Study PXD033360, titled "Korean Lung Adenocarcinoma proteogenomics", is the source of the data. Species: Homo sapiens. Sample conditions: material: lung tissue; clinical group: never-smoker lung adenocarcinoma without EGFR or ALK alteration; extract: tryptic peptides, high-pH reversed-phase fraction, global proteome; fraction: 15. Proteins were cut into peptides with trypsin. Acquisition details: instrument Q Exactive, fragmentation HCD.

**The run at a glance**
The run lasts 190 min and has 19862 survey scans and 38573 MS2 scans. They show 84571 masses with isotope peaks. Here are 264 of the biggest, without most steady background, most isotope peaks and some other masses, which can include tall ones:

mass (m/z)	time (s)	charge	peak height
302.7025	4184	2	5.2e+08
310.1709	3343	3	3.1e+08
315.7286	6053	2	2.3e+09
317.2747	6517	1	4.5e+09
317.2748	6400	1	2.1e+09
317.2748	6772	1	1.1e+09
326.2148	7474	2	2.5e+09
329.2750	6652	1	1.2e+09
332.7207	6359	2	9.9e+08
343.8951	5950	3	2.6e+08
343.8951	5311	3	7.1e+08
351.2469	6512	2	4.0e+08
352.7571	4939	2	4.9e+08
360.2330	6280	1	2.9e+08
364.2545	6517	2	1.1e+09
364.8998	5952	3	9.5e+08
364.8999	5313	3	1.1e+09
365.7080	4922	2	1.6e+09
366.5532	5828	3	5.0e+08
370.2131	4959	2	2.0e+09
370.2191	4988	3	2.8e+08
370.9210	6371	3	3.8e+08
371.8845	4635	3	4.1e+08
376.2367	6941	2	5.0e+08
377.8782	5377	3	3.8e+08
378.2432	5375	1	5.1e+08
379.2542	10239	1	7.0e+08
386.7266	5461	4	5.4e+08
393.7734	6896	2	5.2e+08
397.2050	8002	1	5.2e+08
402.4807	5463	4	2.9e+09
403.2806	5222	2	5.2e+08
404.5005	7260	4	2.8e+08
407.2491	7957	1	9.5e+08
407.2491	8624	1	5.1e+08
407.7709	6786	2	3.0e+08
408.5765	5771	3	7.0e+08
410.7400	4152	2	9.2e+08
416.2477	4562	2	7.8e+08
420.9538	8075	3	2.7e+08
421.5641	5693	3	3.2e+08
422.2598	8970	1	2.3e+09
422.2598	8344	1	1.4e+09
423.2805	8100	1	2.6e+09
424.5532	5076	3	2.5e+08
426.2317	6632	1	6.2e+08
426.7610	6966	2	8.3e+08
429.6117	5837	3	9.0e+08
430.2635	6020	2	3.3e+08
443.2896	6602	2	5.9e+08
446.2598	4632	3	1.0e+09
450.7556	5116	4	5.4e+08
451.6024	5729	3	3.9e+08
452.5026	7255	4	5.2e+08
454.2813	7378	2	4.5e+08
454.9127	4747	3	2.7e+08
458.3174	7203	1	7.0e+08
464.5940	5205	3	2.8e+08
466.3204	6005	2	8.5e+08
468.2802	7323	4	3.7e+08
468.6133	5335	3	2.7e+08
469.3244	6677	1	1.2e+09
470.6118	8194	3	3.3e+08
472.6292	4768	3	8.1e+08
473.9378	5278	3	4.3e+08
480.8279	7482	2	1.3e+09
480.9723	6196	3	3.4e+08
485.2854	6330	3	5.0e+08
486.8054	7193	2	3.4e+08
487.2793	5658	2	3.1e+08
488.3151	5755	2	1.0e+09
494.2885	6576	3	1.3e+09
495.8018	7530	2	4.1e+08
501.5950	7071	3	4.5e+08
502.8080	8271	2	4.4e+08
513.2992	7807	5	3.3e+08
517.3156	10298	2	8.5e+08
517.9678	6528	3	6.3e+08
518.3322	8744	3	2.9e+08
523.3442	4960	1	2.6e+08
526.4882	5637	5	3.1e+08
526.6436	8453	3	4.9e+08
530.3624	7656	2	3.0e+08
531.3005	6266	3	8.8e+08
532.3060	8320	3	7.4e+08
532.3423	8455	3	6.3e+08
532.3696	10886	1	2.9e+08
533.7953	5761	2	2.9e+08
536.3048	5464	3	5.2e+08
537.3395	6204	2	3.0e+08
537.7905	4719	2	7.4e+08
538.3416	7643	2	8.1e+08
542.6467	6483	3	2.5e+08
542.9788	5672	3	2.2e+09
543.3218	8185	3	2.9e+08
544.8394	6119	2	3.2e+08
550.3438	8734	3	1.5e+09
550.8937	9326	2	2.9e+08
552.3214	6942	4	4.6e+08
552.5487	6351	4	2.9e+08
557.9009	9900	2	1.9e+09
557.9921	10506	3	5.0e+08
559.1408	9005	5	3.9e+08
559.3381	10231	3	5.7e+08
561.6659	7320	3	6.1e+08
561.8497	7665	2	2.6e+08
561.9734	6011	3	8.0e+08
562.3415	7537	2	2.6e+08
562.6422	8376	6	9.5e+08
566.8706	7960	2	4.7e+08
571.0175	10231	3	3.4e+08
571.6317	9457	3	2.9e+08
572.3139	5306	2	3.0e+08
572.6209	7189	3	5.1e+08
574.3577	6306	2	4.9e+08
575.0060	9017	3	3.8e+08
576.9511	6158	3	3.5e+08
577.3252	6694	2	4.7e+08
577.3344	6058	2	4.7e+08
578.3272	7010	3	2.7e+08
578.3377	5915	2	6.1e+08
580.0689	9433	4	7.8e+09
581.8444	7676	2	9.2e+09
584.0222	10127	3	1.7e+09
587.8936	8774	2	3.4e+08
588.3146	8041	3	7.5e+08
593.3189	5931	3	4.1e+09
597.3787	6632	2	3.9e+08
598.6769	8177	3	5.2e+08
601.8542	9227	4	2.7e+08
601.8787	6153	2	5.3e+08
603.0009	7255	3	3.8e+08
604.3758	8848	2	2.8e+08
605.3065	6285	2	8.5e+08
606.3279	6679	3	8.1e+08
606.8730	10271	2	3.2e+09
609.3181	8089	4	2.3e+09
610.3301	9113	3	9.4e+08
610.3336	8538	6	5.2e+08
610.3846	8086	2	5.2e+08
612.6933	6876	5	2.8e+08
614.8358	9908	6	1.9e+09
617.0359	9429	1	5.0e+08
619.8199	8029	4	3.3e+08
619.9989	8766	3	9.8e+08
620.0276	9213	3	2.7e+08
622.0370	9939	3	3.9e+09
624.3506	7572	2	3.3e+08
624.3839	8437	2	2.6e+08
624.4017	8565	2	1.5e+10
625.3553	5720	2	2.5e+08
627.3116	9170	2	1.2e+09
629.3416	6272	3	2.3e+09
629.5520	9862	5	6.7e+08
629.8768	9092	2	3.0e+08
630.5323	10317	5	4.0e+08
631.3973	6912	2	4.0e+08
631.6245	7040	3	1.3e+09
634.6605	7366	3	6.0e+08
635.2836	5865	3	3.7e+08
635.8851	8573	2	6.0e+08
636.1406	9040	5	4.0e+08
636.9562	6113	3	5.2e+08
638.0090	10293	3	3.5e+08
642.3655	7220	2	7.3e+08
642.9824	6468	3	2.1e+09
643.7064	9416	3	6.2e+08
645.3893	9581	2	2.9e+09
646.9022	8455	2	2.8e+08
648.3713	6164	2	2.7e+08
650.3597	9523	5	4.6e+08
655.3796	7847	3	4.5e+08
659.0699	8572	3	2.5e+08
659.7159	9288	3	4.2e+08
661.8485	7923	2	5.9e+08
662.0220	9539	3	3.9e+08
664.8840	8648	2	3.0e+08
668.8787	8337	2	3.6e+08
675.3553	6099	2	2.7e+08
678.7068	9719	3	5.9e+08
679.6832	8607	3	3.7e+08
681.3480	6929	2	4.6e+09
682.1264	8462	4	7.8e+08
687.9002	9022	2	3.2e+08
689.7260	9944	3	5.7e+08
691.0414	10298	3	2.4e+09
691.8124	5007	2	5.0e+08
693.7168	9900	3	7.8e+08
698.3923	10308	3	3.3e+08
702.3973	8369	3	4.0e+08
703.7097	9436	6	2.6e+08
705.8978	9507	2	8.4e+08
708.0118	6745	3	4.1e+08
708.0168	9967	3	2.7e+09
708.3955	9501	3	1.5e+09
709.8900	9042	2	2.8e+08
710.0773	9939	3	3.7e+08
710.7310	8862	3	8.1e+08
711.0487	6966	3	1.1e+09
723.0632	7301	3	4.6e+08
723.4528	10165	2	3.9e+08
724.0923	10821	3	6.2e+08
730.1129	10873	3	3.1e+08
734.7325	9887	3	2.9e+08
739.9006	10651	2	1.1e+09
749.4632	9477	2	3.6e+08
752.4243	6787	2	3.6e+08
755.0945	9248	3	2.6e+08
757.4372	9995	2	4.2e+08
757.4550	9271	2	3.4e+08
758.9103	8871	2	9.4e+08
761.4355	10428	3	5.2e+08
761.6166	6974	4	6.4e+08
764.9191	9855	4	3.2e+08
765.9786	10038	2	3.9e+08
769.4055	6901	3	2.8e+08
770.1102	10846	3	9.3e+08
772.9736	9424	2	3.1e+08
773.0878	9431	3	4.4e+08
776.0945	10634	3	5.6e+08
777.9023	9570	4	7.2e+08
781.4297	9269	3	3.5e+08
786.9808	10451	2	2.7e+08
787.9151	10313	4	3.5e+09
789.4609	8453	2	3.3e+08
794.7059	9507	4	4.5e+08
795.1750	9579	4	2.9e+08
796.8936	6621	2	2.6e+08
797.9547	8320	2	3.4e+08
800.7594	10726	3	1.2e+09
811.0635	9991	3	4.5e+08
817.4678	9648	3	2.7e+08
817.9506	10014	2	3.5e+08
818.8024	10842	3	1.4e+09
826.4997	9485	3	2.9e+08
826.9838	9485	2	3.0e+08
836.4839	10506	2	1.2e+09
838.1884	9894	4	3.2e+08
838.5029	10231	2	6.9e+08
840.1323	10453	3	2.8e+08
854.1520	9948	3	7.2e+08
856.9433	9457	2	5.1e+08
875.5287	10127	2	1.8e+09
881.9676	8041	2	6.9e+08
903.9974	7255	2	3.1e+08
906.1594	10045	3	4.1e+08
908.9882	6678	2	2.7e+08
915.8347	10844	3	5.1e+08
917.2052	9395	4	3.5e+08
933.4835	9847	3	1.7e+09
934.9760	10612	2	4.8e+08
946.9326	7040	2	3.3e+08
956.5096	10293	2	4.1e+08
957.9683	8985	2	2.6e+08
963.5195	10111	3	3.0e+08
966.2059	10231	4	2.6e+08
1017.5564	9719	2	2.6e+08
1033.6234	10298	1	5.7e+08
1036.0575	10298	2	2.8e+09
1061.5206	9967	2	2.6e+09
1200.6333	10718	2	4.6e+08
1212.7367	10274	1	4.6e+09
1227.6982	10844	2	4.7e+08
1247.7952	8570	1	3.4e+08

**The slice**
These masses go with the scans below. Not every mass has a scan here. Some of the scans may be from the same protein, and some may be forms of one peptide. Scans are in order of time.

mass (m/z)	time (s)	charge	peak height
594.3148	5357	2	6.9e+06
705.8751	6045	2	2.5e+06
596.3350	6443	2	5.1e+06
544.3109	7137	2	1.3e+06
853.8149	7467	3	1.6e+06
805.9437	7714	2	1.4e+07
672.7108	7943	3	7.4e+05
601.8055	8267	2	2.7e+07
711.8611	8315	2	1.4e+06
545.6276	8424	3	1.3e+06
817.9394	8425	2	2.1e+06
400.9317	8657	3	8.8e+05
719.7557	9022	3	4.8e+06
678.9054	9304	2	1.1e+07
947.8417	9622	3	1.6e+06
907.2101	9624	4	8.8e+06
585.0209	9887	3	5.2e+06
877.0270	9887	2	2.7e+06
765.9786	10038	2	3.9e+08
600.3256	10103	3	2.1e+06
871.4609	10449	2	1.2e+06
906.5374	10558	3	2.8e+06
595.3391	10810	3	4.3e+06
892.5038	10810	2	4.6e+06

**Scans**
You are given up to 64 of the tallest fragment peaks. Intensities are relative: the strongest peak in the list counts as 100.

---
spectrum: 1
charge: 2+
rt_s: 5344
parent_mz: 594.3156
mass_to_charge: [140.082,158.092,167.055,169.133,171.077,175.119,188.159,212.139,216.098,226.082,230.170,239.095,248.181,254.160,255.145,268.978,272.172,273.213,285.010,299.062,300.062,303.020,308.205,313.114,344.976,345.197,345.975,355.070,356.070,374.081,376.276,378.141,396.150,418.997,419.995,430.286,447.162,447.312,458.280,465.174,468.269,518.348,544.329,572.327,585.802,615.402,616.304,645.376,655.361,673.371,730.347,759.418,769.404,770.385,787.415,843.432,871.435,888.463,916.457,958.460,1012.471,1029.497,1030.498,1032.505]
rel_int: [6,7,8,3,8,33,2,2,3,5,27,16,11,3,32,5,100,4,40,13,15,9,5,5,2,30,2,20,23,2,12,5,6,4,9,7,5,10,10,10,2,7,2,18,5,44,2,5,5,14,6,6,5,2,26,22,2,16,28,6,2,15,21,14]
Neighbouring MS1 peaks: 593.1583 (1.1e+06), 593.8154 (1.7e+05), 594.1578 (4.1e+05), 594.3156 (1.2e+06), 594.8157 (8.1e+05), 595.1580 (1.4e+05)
Best hit: [TMT6plex]-DLNTNEPR - confident
From: Spectrin alpha chain, erythrocytic 1 (SPTA1, P02549)
Assignments:
158.092: y1-NH3
175.119: y1
216.098: internal NT
230.170: cleaved tag
254.160: y2-H2O
255.145: y2-NH3
272.172: y2
345.197: b1
430.286: a2
458.280: b2
544.329: a3
572.327: b3
585.802: precursor-NH3++
616.304: y5
645.376: a4
655.361: b4-H2O
673.371: b4
730.347: y6
759.418: a5
769.404: b5-H2O
770.385: b5-NH3
787.415: b5
843.432: y7
888.463: a6
916.457: b6

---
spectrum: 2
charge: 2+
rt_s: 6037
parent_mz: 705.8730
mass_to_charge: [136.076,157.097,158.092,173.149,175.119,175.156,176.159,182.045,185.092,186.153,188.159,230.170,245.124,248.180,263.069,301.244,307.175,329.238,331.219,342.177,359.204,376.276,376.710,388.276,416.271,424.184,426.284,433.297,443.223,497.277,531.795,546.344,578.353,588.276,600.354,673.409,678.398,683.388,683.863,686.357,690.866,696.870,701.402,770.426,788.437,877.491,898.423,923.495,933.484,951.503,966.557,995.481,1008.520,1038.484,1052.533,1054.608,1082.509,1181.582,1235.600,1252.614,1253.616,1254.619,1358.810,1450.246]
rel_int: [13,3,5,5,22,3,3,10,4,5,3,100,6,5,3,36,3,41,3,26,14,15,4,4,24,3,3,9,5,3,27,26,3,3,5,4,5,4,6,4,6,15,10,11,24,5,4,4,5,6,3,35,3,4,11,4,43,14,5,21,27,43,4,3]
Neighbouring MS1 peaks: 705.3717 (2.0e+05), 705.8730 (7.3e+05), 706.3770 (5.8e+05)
Best hit: [TMT6plex]-VSPSTSYTPSR - confident
From: Mini-chromosome maintenance complex-binding protein (MCMBP, Q9BTE3)
Assignments:
136.076: immonium Y
157.097: internal SP-CO
158.092: y1-NH3
175.119: y1
185.092: internal SP
230.170: cleaved tag
245.124: y2-NH3
301.244: a1
329.238: b1
342.177: y3-NH3
359.204: y3
388.276: a2
416.271: b2
443.223: y4-NH3
600.354: b4
673.409: a5
683.388: b5-H2O
696.870: precursor-H2O++
701.402: b5
770.426: b6-H2O
788.437: b6
898.423: y8
933.484: b7-H2O
951.503: b7
995.481: y9
1052.533: b8
1082.509: y10

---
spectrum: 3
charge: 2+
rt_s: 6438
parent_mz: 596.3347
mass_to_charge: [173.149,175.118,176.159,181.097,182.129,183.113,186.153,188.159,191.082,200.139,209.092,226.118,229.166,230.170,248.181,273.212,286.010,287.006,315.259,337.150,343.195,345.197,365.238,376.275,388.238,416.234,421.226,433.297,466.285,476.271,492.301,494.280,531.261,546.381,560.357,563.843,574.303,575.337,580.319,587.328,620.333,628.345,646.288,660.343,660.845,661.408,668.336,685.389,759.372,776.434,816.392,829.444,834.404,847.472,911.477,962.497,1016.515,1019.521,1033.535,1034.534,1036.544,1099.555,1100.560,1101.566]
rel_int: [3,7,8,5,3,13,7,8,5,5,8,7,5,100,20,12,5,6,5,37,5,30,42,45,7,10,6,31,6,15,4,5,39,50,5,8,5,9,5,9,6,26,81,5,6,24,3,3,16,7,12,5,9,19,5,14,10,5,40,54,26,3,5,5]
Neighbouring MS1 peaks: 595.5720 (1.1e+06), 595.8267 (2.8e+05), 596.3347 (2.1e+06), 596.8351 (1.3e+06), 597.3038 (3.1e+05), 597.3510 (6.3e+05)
Best hit: [TMT6plex]-DADDLGK[TMT6plex] - confident
From: Spectrin alpha chain, erythrocytic 1 (SPTA1, P02549)
Assignments:
230.170: cleaved tag
345.197: b1
376.275: y1
388.238: a2
416.234: b2
433.297: y2
531.261: b3
546.381: y3
587.328: precursor-H2O++
646.288: b4
661.408: y4
759.372: b5
776.434: y5
816.392: b6
847.472: y6

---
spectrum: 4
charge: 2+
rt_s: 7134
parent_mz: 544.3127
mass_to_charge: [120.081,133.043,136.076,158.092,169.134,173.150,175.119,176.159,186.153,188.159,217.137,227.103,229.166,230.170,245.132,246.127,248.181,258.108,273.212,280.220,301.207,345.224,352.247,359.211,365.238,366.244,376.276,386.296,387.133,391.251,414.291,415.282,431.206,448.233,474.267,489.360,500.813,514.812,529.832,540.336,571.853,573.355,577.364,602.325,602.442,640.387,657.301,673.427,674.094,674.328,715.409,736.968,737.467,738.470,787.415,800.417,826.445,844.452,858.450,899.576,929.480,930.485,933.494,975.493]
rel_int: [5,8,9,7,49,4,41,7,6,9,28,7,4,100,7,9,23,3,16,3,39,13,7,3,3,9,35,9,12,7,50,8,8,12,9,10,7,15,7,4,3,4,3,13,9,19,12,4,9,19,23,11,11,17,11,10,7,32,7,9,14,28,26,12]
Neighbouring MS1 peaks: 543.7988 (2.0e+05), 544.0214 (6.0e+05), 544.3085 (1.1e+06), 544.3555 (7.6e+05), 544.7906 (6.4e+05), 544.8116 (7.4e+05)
Best hit: [TMT6plex]-AIPEC[Carbamidomethyl]LR - probable
From: Endoribonuclease Dicer (DICER1, Q9UPY3)
Assignments:
133.043: immonium C(cam)
158.092: y1-NH3
175.119: y1
230.170: cleaved tag
273.212: a1
301.207: b1
386.296: a2
387.133: internal PEC[Carbamidomethyl]
414.291: b2
431.206: y3-NH3
448.233: y3
640.387: b4
657.301: y5-NH3
674.328: y5
787.415: y6
800.417: b5

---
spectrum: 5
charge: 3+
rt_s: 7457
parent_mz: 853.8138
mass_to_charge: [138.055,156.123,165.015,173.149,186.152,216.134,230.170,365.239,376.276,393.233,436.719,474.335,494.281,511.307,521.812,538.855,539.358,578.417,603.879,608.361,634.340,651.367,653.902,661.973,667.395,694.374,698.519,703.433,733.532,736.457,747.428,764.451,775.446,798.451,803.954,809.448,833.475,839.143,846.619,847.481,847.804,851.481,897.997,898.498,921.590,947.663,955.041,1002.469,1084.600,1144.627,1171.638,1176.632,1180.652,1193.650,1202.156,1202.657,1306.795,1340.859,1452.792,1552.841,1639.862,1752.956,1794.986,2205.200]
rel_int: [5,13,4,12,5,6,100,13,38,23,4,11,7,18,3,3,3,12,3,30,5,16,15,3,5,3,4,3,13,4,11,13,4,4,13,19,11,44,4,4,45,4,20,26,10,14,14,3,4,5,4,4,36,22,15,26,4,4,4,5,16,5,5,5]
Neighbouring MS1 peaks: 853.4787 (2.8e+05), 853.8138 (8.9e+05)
Best hit: [TMT6plex]-YTRISTGGGETEETLK[TMT6plex]K[TMT6plex] selected as M+2 - probable
From: Periostin (POSTN, Q15063)
Assignments:
230.170: cleaved tag
365.239: a1
376.276: y1
393.233: b1
474.335: y4++
494.281: b2
538.855: y5++
539.358: y5++ isotope
653.902: y7++
733.532: y2
775.446: y10++
803.954: y11++
833.475: b5-NH3
846.619: y3
847.481: precursor-NH3+++
897.997: y13++
898.498: y13++ isotope
947.663: y4
1306.795: y7
1794.986: y13

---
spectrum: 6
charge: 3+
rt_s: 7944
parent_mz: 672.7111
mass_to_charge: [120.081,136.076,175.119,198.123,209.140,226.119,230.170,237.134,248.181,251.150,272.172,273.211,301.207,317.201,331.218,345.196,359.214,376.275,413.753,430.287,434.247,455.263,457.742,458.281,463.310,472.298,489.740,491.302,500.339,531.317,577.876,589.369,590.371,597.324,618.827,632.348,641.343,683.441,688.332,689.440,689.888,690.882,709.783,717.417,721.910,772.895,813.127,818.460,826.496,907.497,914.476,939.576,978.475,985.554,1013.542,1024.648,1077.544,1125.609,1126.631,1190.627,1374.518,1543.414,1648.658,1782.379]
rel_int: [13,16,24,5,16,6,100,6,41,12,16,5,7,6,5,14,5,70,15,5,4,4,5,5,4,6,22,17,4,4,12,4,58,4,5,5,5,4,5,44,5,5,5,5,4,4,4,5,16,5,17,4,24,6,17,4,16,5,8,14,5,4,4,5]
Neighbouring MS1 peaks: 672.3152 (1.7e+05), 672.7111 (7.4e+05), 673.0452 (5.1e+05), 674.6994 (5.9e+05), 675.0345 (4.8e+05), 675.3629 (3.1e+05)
Best hit: [TMT6plex]-DIM[Oxidation]TTNGVIHVVDK[TMT6plex] - confident
From: Periostin (POSTN, Q15063)
Assignments:
230.170: cleaved tag
317.201: a1
345.196: b1
376.275: y1
413.753: y5++
430.287: a2
458.281: b2
491.302: y2
590.371: y3
689.440: y4
826.496: y5
914.476: b7-CH4SO
939.576: y6
978.475: b7
1013.542: b8-CH4SO
1077.544: b8
1126.631: b9-CH4SO
1190.627: b9

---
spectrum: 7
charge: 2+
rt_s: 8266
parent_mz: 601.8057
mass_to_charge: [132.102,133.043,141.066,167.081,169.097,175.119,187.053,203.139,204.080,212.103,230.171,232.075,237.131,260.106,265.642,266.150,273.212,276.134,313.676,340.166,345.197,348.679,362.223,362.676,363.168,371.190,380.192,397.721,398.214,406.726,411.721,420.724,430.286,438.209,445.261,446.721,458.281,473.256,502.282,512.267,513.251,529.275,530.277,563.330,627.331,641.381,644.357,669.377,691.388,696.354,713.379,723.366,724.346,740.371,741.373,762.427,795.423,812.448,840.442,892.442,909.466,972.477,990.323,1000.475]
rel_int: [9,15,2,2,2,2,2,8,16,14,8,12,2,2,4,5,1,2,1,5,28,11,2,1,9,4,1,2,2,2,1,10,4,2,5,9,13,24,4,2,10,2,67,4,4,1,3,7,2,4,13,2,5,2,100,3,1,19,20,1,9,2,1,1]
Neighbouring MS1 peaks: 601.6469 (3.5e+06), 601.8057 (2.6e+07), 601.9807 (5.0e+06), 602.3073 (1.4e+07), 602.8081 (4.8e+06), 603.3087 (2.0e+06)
Best hit: [TMT6plex]-DQGPNVC[Carbamidomethyl]AL - confident
From: Periostin (POSTN, Q15063)
Assignments:
132.102: y1
133.043: immonium C(cam)
203.139: y2
204.080: internal C[Carbamidomethyl]A-CO
212.103: internal PN
230.171: cleaved tag
232.075: internal C[Carbamidomethyl]A
260.106: internal VC[Carbamidomethyl]
345.197: b1
363.168: y3
445.261: a2
473.256: b2
502.282: a3
512.267: b3-H2O
513.251: b3-NH3
530.277: b3
627.331: b4
713.379: a5
723.366: b5-H2O
724.346: b5-NH3
741.373: b5
812.448: a6
840.442: b6
972.477: a7
1000.475: b7

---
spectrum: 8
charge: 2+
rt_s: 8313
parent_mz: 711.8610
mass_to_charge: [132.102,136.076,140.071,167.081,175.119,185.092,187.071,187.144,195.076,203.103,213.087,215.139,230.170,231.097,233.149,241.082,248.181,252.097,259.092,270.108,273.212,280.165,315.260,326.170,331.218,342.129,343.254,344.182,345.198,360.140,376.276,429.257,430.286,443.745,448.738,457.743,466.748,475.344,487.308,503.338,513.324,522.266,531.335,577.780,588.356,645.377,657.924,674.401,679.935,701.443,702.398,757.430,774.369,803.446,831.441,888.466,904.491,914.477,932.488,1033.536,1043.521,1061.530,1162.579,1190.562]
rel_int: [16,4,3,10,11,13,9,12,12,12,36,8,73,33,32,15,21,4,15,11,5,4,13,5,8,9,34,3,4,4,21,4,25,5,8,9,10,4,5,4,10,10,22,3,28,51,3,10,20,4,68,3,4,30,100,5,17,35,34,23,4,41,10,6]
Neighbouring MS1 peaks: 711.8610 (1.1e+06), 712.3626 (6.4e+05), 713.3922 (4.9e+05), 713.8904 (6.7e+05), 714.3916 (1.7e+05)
Best hit: [TMT6plex]-ISTGGGETEETL - confident
From: Periostin (POSTN, Q15063)
Assignments:
132.102: y1
187.071: internal GE
203.103: internal ET-CO
213.087: internal ET-H2O
215.139: y2-H2O
230.170: cleaved tag
231.097: internal ET
233.149: y2
241.082: internal EE-H2O
259.092: internal EE
315.260: a1
342.129: internal ETE-H2O
343.254: b1
344.182: y3-H2O
360.140: internal ETE
430.286: b2
503.338: a3
513.324: b3-H2O
531.335: b3
588.356: b4
645.377: b5
674.401: a6
702.398: b6
803.446: a7
831.441: b7
904.491: a8
914.477: b8-H2O
932.488: b8
1033.536: a9
1043.521: b9-H2O
1061.530: b9
1162.579: a10
1190.562: b10

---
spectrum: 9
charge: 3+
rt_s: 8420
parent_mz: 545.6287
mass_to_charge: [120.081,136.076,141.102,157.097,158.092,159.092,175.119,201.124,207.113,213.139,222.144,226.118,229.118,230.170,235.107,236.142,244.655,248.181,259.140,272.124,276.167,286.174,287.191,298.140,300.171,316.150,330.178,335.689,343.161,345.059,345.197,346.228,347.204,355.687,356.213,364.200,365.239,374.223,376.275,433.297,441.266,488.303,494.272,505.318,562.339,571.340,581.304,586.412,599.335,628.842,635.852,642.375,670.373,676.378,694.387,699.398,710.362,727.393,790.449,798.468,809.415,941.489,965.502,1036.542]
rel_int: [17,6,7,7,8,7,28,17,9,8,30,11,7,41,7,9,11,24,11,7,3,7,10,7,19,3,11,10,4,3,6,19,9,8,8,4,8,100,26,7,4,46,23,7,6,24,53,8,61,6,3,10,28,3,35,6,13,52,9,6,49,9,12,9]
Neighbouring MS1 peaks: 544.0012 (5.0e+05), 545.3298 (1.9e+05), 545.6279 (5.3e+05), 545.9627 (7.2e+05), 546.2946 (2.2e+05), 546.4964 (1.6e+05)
Best hit: [TMT6plex]-GSPQAGVDLSFATR - confident
From: Beta-1-syntrophin (SNTB1, Q13884)
Assignments:
120.081: immonium F
157.097: internal GV
158.092: y1-NH3
175.119: y1
201.124: internal LS
207.113: internal SF-CO
226.118: internal PQ
229.118: internal DL
230.170: cleaved tag
235.107: internal SF
259.140: y2-NH3
272.124: internal GVD
276.167: y2
287.191: b1
298.140: internal DLS-H2O
316.150: internal DLS
330.178: y3-NH3
343.161: internal AGVD
346.228: a2
347.204: y3
356.213: b2-H2O
374.223: b2
494.272: y4
571.340: a4
581.304: y5
599.335: b4
642.375: a5
670.373: b5
676.378: y6-H2O
694.387: y6
699.398: a6
710.362: b6-NH3
727.393: b6
809.415: y7
941.489: b8
965.502: y9
1036.542: y10

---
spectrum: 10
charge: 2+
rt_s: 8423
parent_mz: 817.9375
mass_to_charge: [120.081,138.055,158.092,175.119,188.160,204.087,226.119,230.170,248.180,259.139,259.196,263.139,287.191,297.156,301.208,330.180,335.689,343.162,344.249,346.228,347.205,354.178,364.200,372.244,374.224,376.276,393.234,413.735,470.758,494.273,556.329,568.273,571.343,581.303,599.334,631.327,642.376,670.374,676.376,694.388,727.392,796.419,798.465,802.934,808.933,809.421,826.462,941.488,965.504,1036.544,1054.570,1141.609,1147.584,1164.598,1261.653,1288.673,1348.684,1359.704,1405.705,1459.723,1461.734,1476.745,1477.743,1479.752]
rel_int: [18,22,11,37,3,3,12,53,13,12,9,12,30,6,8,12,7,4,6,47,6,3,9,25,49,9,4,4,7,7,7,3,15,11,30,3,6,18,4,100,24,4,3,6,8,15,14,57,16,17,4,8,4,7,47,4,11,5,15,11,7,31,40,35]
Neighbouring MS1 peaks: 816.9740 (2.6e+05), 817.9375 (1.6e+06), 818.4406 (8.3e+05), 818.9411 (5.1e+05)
The same neutral mass as scan 9, at another charge and at about the same time. Recurring here: scan 9's y1, y3, y4, y5, y6, y7, y9 and y10.
Best hit: [TMT6plex]-GSPQAGVDLSFATR - confident
From: Beta-1-syntrophin (SNTB1, Q13884)
Assignments:
120.081: immonium F
158.092: y1-NH3
175.119: y1
226.119: internal PQ
230.170: cleaved tag
259.139: y2-NH3
259.196: a1
287.191: b1
297.156: internal PQA
330.180: y3-NH3
343.162: internal AGVD
346.228: a2
347.205: y3
354.178: internal PQAG
374.224: b2
494.273: y4
568.273: internal PQAGVD
571.343: a4
581.303: y5
599.334: b4
631.327: y12++
642.376: a5
670.374: b5
676.376: y6-H2O
694.388: y6
727.392: b6
798.465: a7
808.933: precursor-H2O++
809.421: y7
826.462: b7
941.488: b8
965.504: y9
1036.544: y10
1054.570: b9
1141.609: b10
1147.584: y11-NH3
1164.598: y11
1261.653: y12
1288.673: b11
1348.684: y13
1359.704: b12

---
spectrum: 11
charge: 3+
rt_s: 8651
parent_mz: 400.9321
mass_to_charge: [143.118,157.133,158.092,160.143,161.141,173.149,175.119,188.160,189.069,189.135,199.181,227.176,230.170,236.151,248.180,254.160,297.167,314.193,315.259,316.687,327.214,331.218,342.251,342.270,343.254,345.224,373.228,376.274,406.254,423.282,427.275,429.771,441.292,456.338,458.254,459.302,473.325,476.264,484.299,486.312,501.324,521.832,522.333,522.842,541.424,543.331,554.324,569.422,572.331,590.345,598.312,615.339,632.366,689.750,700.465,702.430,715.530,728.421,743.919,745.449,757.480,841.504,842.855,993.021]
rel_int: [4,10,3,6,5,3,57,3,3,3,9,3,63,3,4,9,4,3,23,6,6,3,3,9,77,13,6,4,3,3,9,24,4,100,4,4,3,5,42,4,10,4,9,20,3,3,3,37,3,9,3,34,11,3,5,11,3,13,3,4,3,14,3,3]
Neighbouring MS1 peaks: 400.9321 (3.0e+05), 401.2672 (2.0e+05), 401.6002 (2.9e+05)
Best hit: [TMT6plex]-ILLMGLRR - confident
From: Ras-related GTP-binding protein C (RRAGC, Q9HB90) (or a close relative)
Assignments:
158.092: y1-NH3
175.119: y1
189.069: internal MG
199.181: internal LL-CO
227.176: internal LL
230.170: cleaved tag
314.193: y2-NH3
315.259: a1
316.687: y5++
327.214: internal GLR
331.218: y2
343.254: b1
373.228: y6++
427.275: y3-NH3
429.771: y7++
456.338: b2
458.254: internal MGLR
484.299: y4-NH3
501.324: y4
541.424: a3
569.422: b3
615.339: y5-NH3
632.366: y5
700.465: b4
728.421: y6-NH3
745.449: y6
757.480: b5
841.504: y7-NH3

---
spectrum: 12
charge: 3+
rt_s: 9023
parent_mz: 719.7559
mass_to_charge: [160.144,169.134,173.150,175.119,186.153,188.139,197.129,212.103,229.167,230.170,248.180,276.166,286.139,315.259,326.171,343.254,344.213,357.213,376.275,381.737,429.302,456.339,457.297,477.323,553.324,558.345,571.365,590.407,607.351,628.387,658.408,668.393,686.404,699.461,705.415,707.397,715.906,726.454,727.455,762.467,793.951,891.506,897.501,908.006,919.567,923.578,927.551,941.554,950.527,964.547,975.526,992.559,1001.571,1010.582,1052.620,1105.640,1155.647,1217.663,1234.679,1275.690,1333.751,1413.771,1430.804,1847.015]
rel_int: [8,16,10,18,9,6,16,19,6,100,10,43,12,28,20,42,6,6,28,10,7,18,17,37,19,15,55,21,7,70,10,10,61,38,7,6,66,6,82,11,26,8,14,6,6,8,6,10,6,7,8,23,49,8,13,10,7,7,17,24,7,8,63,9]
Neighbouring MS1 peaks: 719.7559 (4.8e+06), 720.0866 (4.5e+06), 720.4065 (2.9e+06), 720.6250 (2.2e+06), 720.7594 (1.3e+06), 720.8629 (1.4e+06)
Best hit: [TMT6plex]-IIDGVPVEITEK[TMT6plex]ETR - confident
From: Periostin (POSTN, Q15063)
Assignments:
169.134: internal VP-CO
175.119: y1
197.129: internal VP
230.170: cleaved tag
276.166: y2
286.139: internal IDG
315.259: a1
326.171: internal PVE
343.254: b1
381.737: y4++
456.339: b2
553.324: y7++
571.365: b3
628.387: b4
699.461: a5
707.397: y10-NH3++
715.906: y10++
727.455: b5
762.467: y4
793.951: y12++
891.506: y5
908.006: y14++
923.578: b7
941.554: b13++
975.526: y6-NH3
992.559: y6
1052.620: b8
1105.640: y7
1217.663: y8-NH3
1234.679: y8
1333.751: y9
1413.771: y10-NH3
1430.804: y10

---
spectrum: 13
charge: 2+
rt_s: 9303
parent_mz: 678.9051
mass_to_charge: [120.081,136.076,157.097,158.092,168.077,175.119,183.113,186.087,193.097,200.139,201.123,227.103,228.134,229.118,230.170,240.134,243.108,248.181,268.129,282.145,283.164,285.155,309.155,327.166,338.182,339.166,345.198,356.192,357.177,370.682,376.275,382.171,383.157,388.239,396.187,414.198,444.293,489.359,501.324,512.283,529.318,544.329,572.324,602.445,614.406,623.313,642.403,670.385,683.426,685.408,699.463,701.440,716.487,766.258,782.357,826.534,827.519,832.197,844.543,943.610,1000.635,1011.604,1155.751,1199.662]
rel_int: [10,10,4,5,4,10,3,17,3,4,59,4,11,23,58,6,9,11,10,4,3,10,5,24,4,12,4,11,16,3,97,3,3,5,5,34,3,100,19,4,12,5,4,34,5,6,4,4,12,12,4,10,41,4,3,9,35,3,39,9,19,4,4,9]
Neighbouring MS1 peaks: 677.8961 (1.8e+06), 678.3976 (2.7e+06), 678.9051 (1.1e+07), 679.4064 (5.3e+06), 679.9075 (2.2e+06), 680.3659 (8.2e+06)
Best hit: DLQGVQNLLK[TMT6plex] - confident
From: Spectrin alpha chain, erythrocytic 1 (SPTA1, P02549)
Assignments:
157.097: internal GV
158.092: internal QG-CO
186.087: internal QG
200.139: internal VQ-CO
201.123: a2
228.134: internal VQ
229.118: b2
230.170: cleaved tag
243.108: internal QN
285.155: internal QGV
339.166: b3-H2O
356.192: internal QNL
357.177: b3
376.275: y1
396.187: b4-H2O
414.198: b4
489.359: y2
602.445: y3
623.313: b6-H2O
699.463: y4-NH3
716.487: y4
827.519: y5-NH3
844.543: y5
943.610: y6
1000.635: y7

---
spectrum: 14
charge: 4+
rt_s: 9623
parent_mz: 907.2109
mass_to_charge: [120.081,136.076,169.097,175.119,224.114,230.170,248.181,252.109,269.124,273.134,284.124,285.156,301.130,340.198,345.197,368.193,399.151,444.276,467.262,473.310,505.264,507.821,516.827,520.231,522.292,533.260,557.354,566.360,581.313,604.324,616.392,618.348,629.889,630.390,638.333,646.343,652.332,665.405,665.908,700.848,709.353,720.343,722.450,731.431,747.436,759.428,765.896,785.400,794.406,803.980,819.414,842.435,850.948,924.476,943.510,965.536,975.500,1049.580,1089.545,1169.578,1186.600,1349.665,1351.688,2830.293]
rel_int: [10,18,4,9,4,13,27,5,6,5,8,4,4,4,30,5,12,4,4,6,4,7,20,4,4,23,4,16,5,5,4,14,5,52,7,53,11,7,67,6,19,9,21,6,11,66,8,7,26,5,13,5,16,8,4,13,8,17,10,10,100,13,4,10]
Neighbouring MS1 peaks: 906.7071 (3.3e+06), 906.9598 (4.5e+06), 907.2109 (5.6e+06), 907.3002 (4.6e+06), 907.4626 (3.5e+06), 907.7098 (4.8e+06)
Best hit: [TMT6plex]-N[Deamidated]GM[Oxidation]IIPSMYNNLGLFINHYPNGVVTVNC[Carbamidomethyl]AR selected as M+1 - likely; or [TMT6plex]-NGM[Oxidation]IIPSMYNNLGLFINHYPNGVVTVNC[Carbamidomethyl]AR selected as M+2 - unlikely; or [TMT6plex]-NGMIIPSM[Oxidation]YNNLGLFINHYPNGVVTVNC[Carbamidomethyl]AR selected as M+2 - unlikely
From: Periostin (POSTN, Q15063)
Assignments (best match):
120.081: immonium F
136.076: immonium Y
175.119: y1
230.170: cleaved tag
269.124: internal PNG
285.156: internal NLG
345.197: b1
368.193: internal PNGV
467.262: internal PNGVV
520.231: y4
720.343: y6
819.414: y7
975.500: y9
1089.545: y10
1169.578: y11-NH3
1186.600: y11
1349.665: y12

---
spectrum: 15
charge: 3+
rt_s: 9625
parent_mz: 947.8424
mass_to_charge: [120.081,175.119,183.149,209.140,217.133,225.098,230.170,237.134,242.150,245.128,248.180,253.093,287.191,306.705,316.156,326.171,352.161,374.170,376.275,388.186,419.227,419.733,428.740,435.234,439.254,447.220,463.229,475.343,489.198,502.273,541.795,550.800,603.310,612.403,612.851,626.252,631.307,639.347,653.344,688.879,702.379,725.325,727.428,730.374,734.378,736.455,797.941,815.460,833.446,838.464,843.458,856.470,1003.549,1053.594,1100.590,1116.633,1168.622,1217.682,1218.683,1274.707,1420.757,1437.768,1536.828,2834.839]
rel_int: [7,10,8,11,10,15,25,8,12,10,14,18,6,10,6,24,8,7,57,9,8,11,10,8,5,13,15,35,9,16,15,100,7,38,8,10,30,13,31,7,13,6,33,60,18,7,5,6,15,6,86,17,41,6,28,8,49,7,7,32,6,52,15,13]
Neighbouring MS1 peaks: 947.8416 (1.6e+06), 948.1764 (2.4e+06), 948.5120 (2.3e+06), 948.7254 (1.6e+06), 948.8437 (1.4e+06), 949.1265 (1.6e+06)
Best hit: [TMT6plex]-GC[Carbamidomethyl]P[Oxidation]AVLPIDHVYGTLGIVGATTTQR - likely
From: Periostin (POSTN, Q15063), if the peptide is right
Assignments:
175.119: y1
209.140: internal HV-CO
225.098: internal DH-CO
230.170: cleaved tag
237.134: internal HV
253.093: internal DH
287.191: b1
326.171: internal PID
352.161: internal DHV
419.227: a2
439.254: internal LPID
447.220: b2
463.229: internal PIDH
603.310: a4
631.307: b4
653.344: b10++
702.379: a5
730.374: b5
734.378: y7
815.460: a6
833.446: y8
843.458: b6
1003.549: y10
1053.594: b8
1116.633: y11
1168.622: b9
1217.682: y12
1218.683: y12 isotope
1274.707: y13
1437.768: y14
1536.828: y15

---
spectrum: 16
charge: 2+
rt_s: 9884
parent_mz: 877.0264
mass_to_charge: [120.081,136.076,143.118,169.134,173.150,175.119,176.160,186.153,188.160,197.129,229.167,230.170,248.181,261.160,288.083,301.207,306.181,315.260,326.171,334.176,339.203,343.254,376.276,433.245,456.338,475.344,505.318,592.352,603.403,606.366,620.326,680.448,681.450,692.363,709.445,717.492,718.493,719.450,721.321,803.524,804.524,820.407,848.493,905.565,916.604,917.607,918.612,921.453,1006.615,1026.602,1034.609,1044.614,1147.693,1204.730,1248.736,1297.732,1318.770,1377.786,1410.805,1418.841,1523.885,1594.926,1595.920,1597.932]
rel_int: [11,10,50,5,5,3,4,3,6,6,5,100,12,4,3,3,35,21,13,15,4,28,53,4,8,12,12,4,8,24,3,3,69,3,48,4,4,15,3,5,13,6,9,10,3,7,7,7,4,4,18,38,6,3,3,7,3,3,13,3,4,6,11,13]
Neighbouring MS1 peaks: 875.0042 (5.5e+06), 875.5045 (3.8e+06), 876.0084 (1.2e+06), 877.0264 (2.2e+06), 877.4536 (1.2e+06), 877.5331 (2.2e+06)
Best hit: [TMT6plex]-IID[Dehydrated]GVPVEITEK[TMT6plex] - probable
From: Periostin (POSTN, Q15063)
Assignments:
230.170: cleaved tag
315.260: a1
326.171: internal PVE
343.254: b1
376.276: y1
456.338: b2
505.318: y2
606.366: y3
681.450: a5
709.445: b5
719.450: y4
848.493: y5
905.565: b7
1006.615: a8
1026.602: y7-H2O
1034.609: b8
1044.614: y7
1147.693: b9
1248.736: b10
1297.732: y10
1377.786: b11
1410.805: y11

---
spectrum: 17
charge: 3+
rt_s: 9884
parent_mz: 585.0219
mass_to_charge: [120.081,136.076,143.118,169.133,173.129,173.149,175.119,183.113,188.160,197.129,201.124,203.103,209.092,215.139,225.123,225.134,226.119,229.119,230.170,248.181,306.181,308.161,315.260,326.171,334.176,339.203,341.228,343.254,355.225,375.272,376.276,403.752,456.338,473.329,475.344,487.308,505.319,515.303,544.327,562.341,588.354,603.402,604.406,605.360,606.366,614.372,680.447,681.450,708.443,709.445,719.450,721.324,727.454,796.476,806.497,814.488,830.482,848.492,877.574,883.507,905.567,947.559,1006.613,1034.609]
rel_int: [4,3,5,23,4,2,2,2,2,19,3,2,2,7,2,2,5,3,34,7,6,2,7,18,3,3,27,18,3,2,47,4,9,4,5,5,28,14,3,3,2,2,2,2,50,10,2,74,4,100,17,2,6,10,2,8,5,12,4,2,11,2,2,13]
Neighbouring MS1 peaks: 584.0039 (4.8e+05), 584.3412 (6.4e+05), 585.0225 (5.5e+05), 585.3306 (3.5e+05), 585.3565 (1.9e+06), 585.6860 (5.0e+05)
The same neutral mass as scan 16, in a different charge state and at about the same time. Shared peaks include scan 16's b5, b7, b8, y1, y2, y3, y4 and y5.
Best hit: [TMT6plex]-IID[Dehydrated]GVPVEITEK[TMT6plex] - probable
From: Periostin (POSTN, Q15063)
Assignments:
169.133: internal VP-CO
197.129: internal VP
201.124: internal VE-CO
215.139: internal IT
229.119: internal VE
230.170: cleaved tag
308.161: internal PVE-H2O
315.260: a1
326.171: internal PVE
343.254: b1
376.276: y1
456.338: b2
487.308: y2-H2O
505.319: y2
588.354: y3-H2O
606.366: y3
681.450: a5
709.445: b5
719.450: y4
806.497: b6
830.482: y5-H2O
848.492: y5
877.574: a7
905.567: b7
947.559: y6
1006.613: a8
1034.609: b8

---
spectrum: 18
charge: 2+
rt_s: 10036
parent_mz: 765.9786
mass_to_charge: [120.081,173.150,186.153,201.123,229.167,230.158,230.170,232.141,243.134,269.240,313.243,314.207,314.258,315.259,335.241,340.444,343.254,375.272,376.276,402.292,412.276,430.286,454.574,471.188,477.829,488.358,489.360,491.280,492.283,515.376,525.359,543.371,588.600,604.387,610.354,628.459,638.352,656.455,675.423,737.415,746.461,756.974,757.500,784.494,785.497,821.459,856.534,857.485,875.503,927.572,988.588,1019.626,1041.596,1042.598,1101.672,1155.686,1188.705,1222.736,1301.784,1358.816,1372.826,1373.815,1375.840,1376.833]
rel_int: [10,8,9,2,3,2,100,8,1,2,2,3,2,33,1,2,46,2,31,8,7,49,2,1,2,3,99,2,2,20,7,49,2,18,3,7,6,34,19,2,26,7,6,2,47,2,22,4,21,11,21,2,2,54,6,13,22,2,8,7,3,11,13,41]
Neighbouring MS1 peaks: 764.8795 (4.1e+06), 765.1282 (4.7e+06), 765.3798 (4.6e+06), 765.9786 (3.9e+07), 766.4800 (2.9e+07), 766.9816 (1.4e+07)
Best hit: [TMT6plex]-LSLLEAADLK[TMT6plex] - confident
From: Periostin (POSTN, Q15063)
Assignments:
201.123: internal SL
230.170: cleaved tag
243.134: internal LE
314.207: internal SLL
315.259: a1
343.254: b1
376.276: y1
402.292: a2
412.276: b2-H2O
430.286: b2
489.360: y2
515.376: a3
525.359: b3-H2O
543.371: b3
604.387: y3
628.459: a4
656.455: b4
675.423: y4
746.461: y5
756.974: precursor-H2O++
757.500: a5
785.497: b5
856.534: b6
857.485: y6-H2O
875.503: y6
927.572: b7
988.588: y7
1042.598: b8
1101.672: y8
1155.686: b9
1188.705: y9

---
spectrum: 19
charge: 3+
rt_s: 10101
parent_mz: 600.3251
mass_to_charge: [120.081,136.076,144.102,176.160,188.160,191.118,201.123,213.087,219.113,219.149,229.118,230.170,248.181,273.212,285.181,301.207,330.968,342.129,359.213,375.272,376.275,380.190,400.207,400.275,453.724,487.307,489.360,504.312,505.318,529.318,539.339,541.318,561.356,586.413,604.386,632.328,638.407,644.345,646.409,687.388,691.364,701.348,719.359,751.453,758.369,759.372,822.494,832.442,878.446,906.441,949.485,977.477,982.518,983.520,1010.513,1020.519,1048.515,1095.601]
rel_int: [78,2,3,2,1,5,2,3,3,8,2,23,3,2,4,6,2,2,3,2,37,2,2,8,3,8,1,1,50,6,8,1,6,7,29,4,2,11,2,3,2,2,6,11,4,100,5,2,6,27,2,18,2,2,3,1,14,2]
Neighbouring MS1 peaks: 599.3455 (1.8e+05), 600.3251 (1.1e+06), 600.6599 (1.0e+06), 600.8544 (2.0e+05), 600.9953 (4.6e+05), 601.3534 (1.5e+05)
Best hit: [TMT6plex]-AVEDDFVEMRK[TMT6plex] selected as M+2 - confident
From: Mini-chromosome maintenance complex-binding protein (MCMBP, Q9BTE3)
Assignments:
120.081: immonium F
201.123: internal VE-CO
229.118: internal VE
230.170: cleaved tag
273.212: a1
301.207: b1
376.275: y1
400.275: b2
529.318: b3
644.345: b4
759.372: b5
878.446: a6
906.441: b6

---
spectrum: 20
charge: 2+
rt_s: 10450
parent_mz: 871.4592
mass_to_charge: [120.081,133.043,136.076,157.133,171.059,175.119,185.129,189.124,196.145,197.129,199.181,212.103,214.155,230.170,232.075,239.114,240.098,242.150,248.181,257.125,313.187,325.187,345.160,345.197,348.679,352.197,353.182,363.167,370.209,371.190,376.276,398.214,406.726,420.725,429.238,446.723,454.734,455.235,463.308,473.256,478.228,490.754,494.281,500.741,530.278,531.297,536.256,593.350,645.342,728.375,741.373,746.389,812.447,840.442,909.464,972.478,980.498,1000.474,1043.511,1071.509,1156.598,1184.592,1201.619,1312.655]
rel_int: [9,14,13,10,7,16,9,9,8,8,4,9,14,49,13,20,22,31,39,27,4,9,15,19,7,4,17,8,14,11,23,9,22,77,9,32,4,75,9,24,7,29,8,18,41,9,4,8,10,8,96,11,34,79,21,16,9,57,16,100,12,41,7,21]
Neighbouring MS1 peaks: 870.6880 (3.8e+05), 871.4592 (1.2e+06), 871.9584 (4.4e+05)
Compared with scan 7, this peptide measures about 539.31 Da heavier. Recurring here: that scan's b1, b2, b3, b5, b6 and b7.
Best hit: [TMT6plex]-DQGPNVC[Carbamidomethyl]ALQQILG - confident
From: Periostin (POSTN, Q15063)
Assignments:
133.043: immonium C(cam)
189.124: y2
230.170: cleaved tag
313.187: internal ALQ
345.160: internal C[Carbamidomethyl]AL
345.197: b1
370.209: internal LQQ
473.256: b2
530.278: b3
741.373: b5
812.447: a6
840.442: b6
972.478: a7
1000.474: b7
1043.511: a8
1071.509: b8
1156.598: a9
1184.592: b9
1312.655: b10

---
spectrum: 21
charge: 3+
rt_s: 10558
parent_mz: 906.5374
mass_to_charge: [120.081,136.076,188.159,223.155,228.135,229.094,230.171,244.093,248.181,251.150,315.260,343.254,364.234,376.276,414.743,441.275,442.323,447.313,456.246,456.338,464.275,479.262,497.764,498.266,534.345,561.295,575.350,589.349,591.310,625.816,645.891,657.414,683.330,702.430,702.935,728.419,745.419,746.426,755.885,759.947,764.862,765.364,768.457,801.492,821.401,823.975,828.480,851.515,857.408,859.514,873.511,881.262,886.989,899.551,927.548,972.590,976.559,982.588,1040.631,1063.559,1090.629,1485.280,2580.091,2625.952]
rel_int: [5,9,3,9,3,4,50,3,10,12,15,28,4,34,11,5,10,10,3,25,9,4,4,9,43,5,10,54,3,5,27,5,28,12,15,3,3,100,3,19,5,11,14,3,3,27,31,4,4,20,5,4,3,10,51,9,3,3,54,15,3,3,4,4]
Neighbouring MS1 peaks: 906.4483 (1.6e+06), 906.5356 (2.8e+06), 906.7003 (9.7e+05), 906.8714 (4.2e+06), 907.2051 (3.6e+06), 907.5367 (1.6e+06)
Best hit: [TMT6plex]-IVTNNGVIHLIDQVLIPDSAK[TMT6plex] - confident
From: Periostin (POSTN, Q15063)
Assignments:
223.155: internal IH-CO
228.135: internal QV
229.094: internal NN
230.171: cleaved tag
244.093: internal DQ
251.150: internal IH
315.260: a1
343.254: b1
364.234: internal IHL
376.276: y1
442.323: b2
447.313: y2
456.246: internal IDQV
479.262: internal HLID
534.345: y3
589.349: b9++
645.891: b10++
657.414: b4
702.430: b11++
702.935: b11++ isotope
728.419: y5-H2O
746.426: y5
759.947: b12++
823.975: b13++
828.480: b6
859.514: y6
873.511: b14++
899.551: a7
927.548: b7
972.590: y7
1040.631: b8

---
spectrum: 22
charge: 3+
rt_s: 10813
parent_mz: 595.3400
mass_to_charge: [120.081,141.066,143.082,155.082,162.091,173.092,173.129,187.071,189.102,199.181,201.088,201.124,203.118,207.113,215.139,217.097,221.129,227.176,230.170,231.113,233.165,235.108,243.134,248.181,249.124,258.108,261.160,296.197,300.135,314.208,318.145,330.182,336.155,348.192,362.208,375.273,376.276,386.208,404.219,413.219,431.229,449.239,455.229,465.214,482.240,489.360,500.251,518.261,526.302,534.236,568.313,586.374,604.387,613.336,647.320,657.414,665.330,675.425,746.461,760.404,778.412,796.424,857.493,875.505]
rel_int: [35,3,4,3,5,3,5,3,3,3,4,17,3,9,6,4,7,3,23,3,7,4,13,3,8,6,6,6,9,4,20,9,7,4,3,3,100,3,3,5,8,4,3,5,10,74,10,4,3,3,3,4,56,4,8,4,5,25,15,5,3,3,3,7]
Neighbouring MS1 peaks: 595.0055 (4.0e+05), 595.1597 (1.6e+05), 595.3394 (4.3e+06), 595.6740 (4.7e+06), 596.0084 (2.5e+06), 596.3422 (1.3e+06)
Relative to scan 18, the neutral mass is about 253.06 Da heavier. Recurring here: that scan's y1, y2, y3, y4, y5 and y6. Moved by the same mass: scan 18's b3 to 796.424 (b7 here).
Best hit: FSTFLSLLEAADLK[TMT6plex] - confident
From: Periostin (POSTN, Q15063)
Assignments:
120.081: immonium F
143.082: internal AA
173.092: internal EA-CO
173.129: internal LS-CO
187.071: internal AD
199.181: internal LL-CO
201.088: internal EA
201.124: internal LS
207.113: a2
215.139: internal LE-CO
217.097: b2-H2O
221.129: internal TF-CO
227.176: internal LL
230.170: cleaved tag
231.113: internal TF-H2O
233.165: internal FL-CO
235.108: b2
243.134: internal LE
249.124: internal TF
258.108: internal AAD
261.160: internal FL
296.197: internal LSL-H2O
314.208: internal LSL
318.145: b3-H2O
330.182: internal FLS-H2O
336.155: b3
348.192: internal FLS
362.208: internal TFL
376.276: y1
449.239: internal STFL
465.214: b4-H2O
489.360: y2
586.374: y3-H2O
604.387: y3
657.414: y4-H2O
665.330: b6-H2O
675.425: y4
746.461: y5
778.412: b7-H2O
796.424: b7
857.493: y6-H2O
875.505: y6

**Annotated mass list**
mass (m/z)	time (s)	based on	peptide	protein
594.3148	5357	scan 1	[TMT6plex]-DLNTNEPR	SPTA1
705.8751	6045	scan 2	[TMT6plex]-VSPSTSYTPSR	MCMBP
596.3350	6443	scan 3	[TMT6plex]-DADDLGK[TMT6plex]	SPTA1
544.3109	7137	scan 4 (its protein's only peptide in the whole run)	[TMT6plex]-AIPEC[Carbamidomethyl]LR	DICER1 (rests on one peptide)
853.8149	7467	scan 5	[TMT6plex]-YTRISTGGGETEETLK[TMT6plex]K[TMT6plex] selected as M+2	POSTN
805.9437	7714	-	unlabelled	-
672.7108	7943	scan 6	[TMT6plex]-DIM[Oxidation]TTNGVIHVVDK[TMT6plex]	POSTN
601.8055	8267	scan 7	[TMT6plex]-DQGPNVC[Carbamidomethyl]AL	POSTN
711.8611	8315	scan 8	[TMT6plex]-ISTGGGETEETL	POSTN
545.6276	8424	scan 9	[TMT6plex]-GSPQAGVDLSFATR	SNTB1
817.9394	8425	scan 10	[TMT6plex]-GSPQAGVDLSFATR	SNTB1
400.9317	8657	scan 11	[TMT6plex]-ILLMGLRR	RRAGC (or a close relative)
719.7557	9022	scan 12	[TMT6plex]-IIDGVPVEITEK[TMT6plex]ETR	POSTN
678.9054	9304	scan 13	DLQGVQNLLK[TMT6plex]	SPTA1
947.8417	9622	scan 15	[TMT6plex]-GC[Carbamidomethyl]P[Oxidation]AVLPIDHVYGTLGIVGATTTQR (uncertain)	POSTN, if the peptide is right
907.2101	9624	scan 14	[TMT6plex]-N[Deamidated]GM[Oxidation]IIPSMYNNLGLFINHYPNGVVTVNC[Carbamidomethyl]AR selected as M+1 (modification uncertain)	POSTN
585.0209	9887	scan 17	[TMT6plex]-IID[Dehydrated]GVPVEITEK[TMT6plex]	POSTN
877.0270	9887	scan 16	[TMT6plex]-IID[Dehydrated]GVPVEITEK[TMT6plex]	POSTN
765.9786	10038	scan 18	[TMT6plex]-LSLLEAADLK[TMT6plex]	POSTN
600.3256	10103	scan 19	[TMT6plex]-AVEDDFVEMRK[TMT6plex] selected as M+2	MCMBP
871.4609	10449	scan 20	[TMT6plex]-DQGPNVC[Carbamidomethyl]ALQQILG	POSTN
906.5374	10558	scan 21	[TMT6plex]-IVTNNGVIHLIDQVLIPDSAK[TMT6plex]	POSTN
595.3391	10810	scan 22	FSTFLSLLEAADLK[TMT6plex]	POSTN
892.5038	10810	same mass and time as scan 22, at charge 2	FSTFLSLLEAADLK[TMT6plex]	POSTN

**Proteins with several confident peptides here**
- Scans 1, 3 and 13: 3 peptides of Spectrin alpha chain, erythrocytic 1 (SPTA1, P02549). These scans cover residues 61-67, 1126-1133 and 1744-1753 of its 2419 residues.
- Scans 2 and 19: 2 peptides of Mini-chromosome maintenance complex-binding protein (MCMBP, Q9BTE3). These scans cover residues 153-163 and 572-582 of its 642 residues.
- Scans 5, 6, 7, 8, 12, 14, 16, 17, 18, 20, 21 and 22: 11 peptides of Periostin (POSTN, Q15063). These scans cover residues 38-51, 181-210, 351-371, 509-522, 613-626, 736-750 and 762-778 of its 836 residues. Scan 15 may belong here too.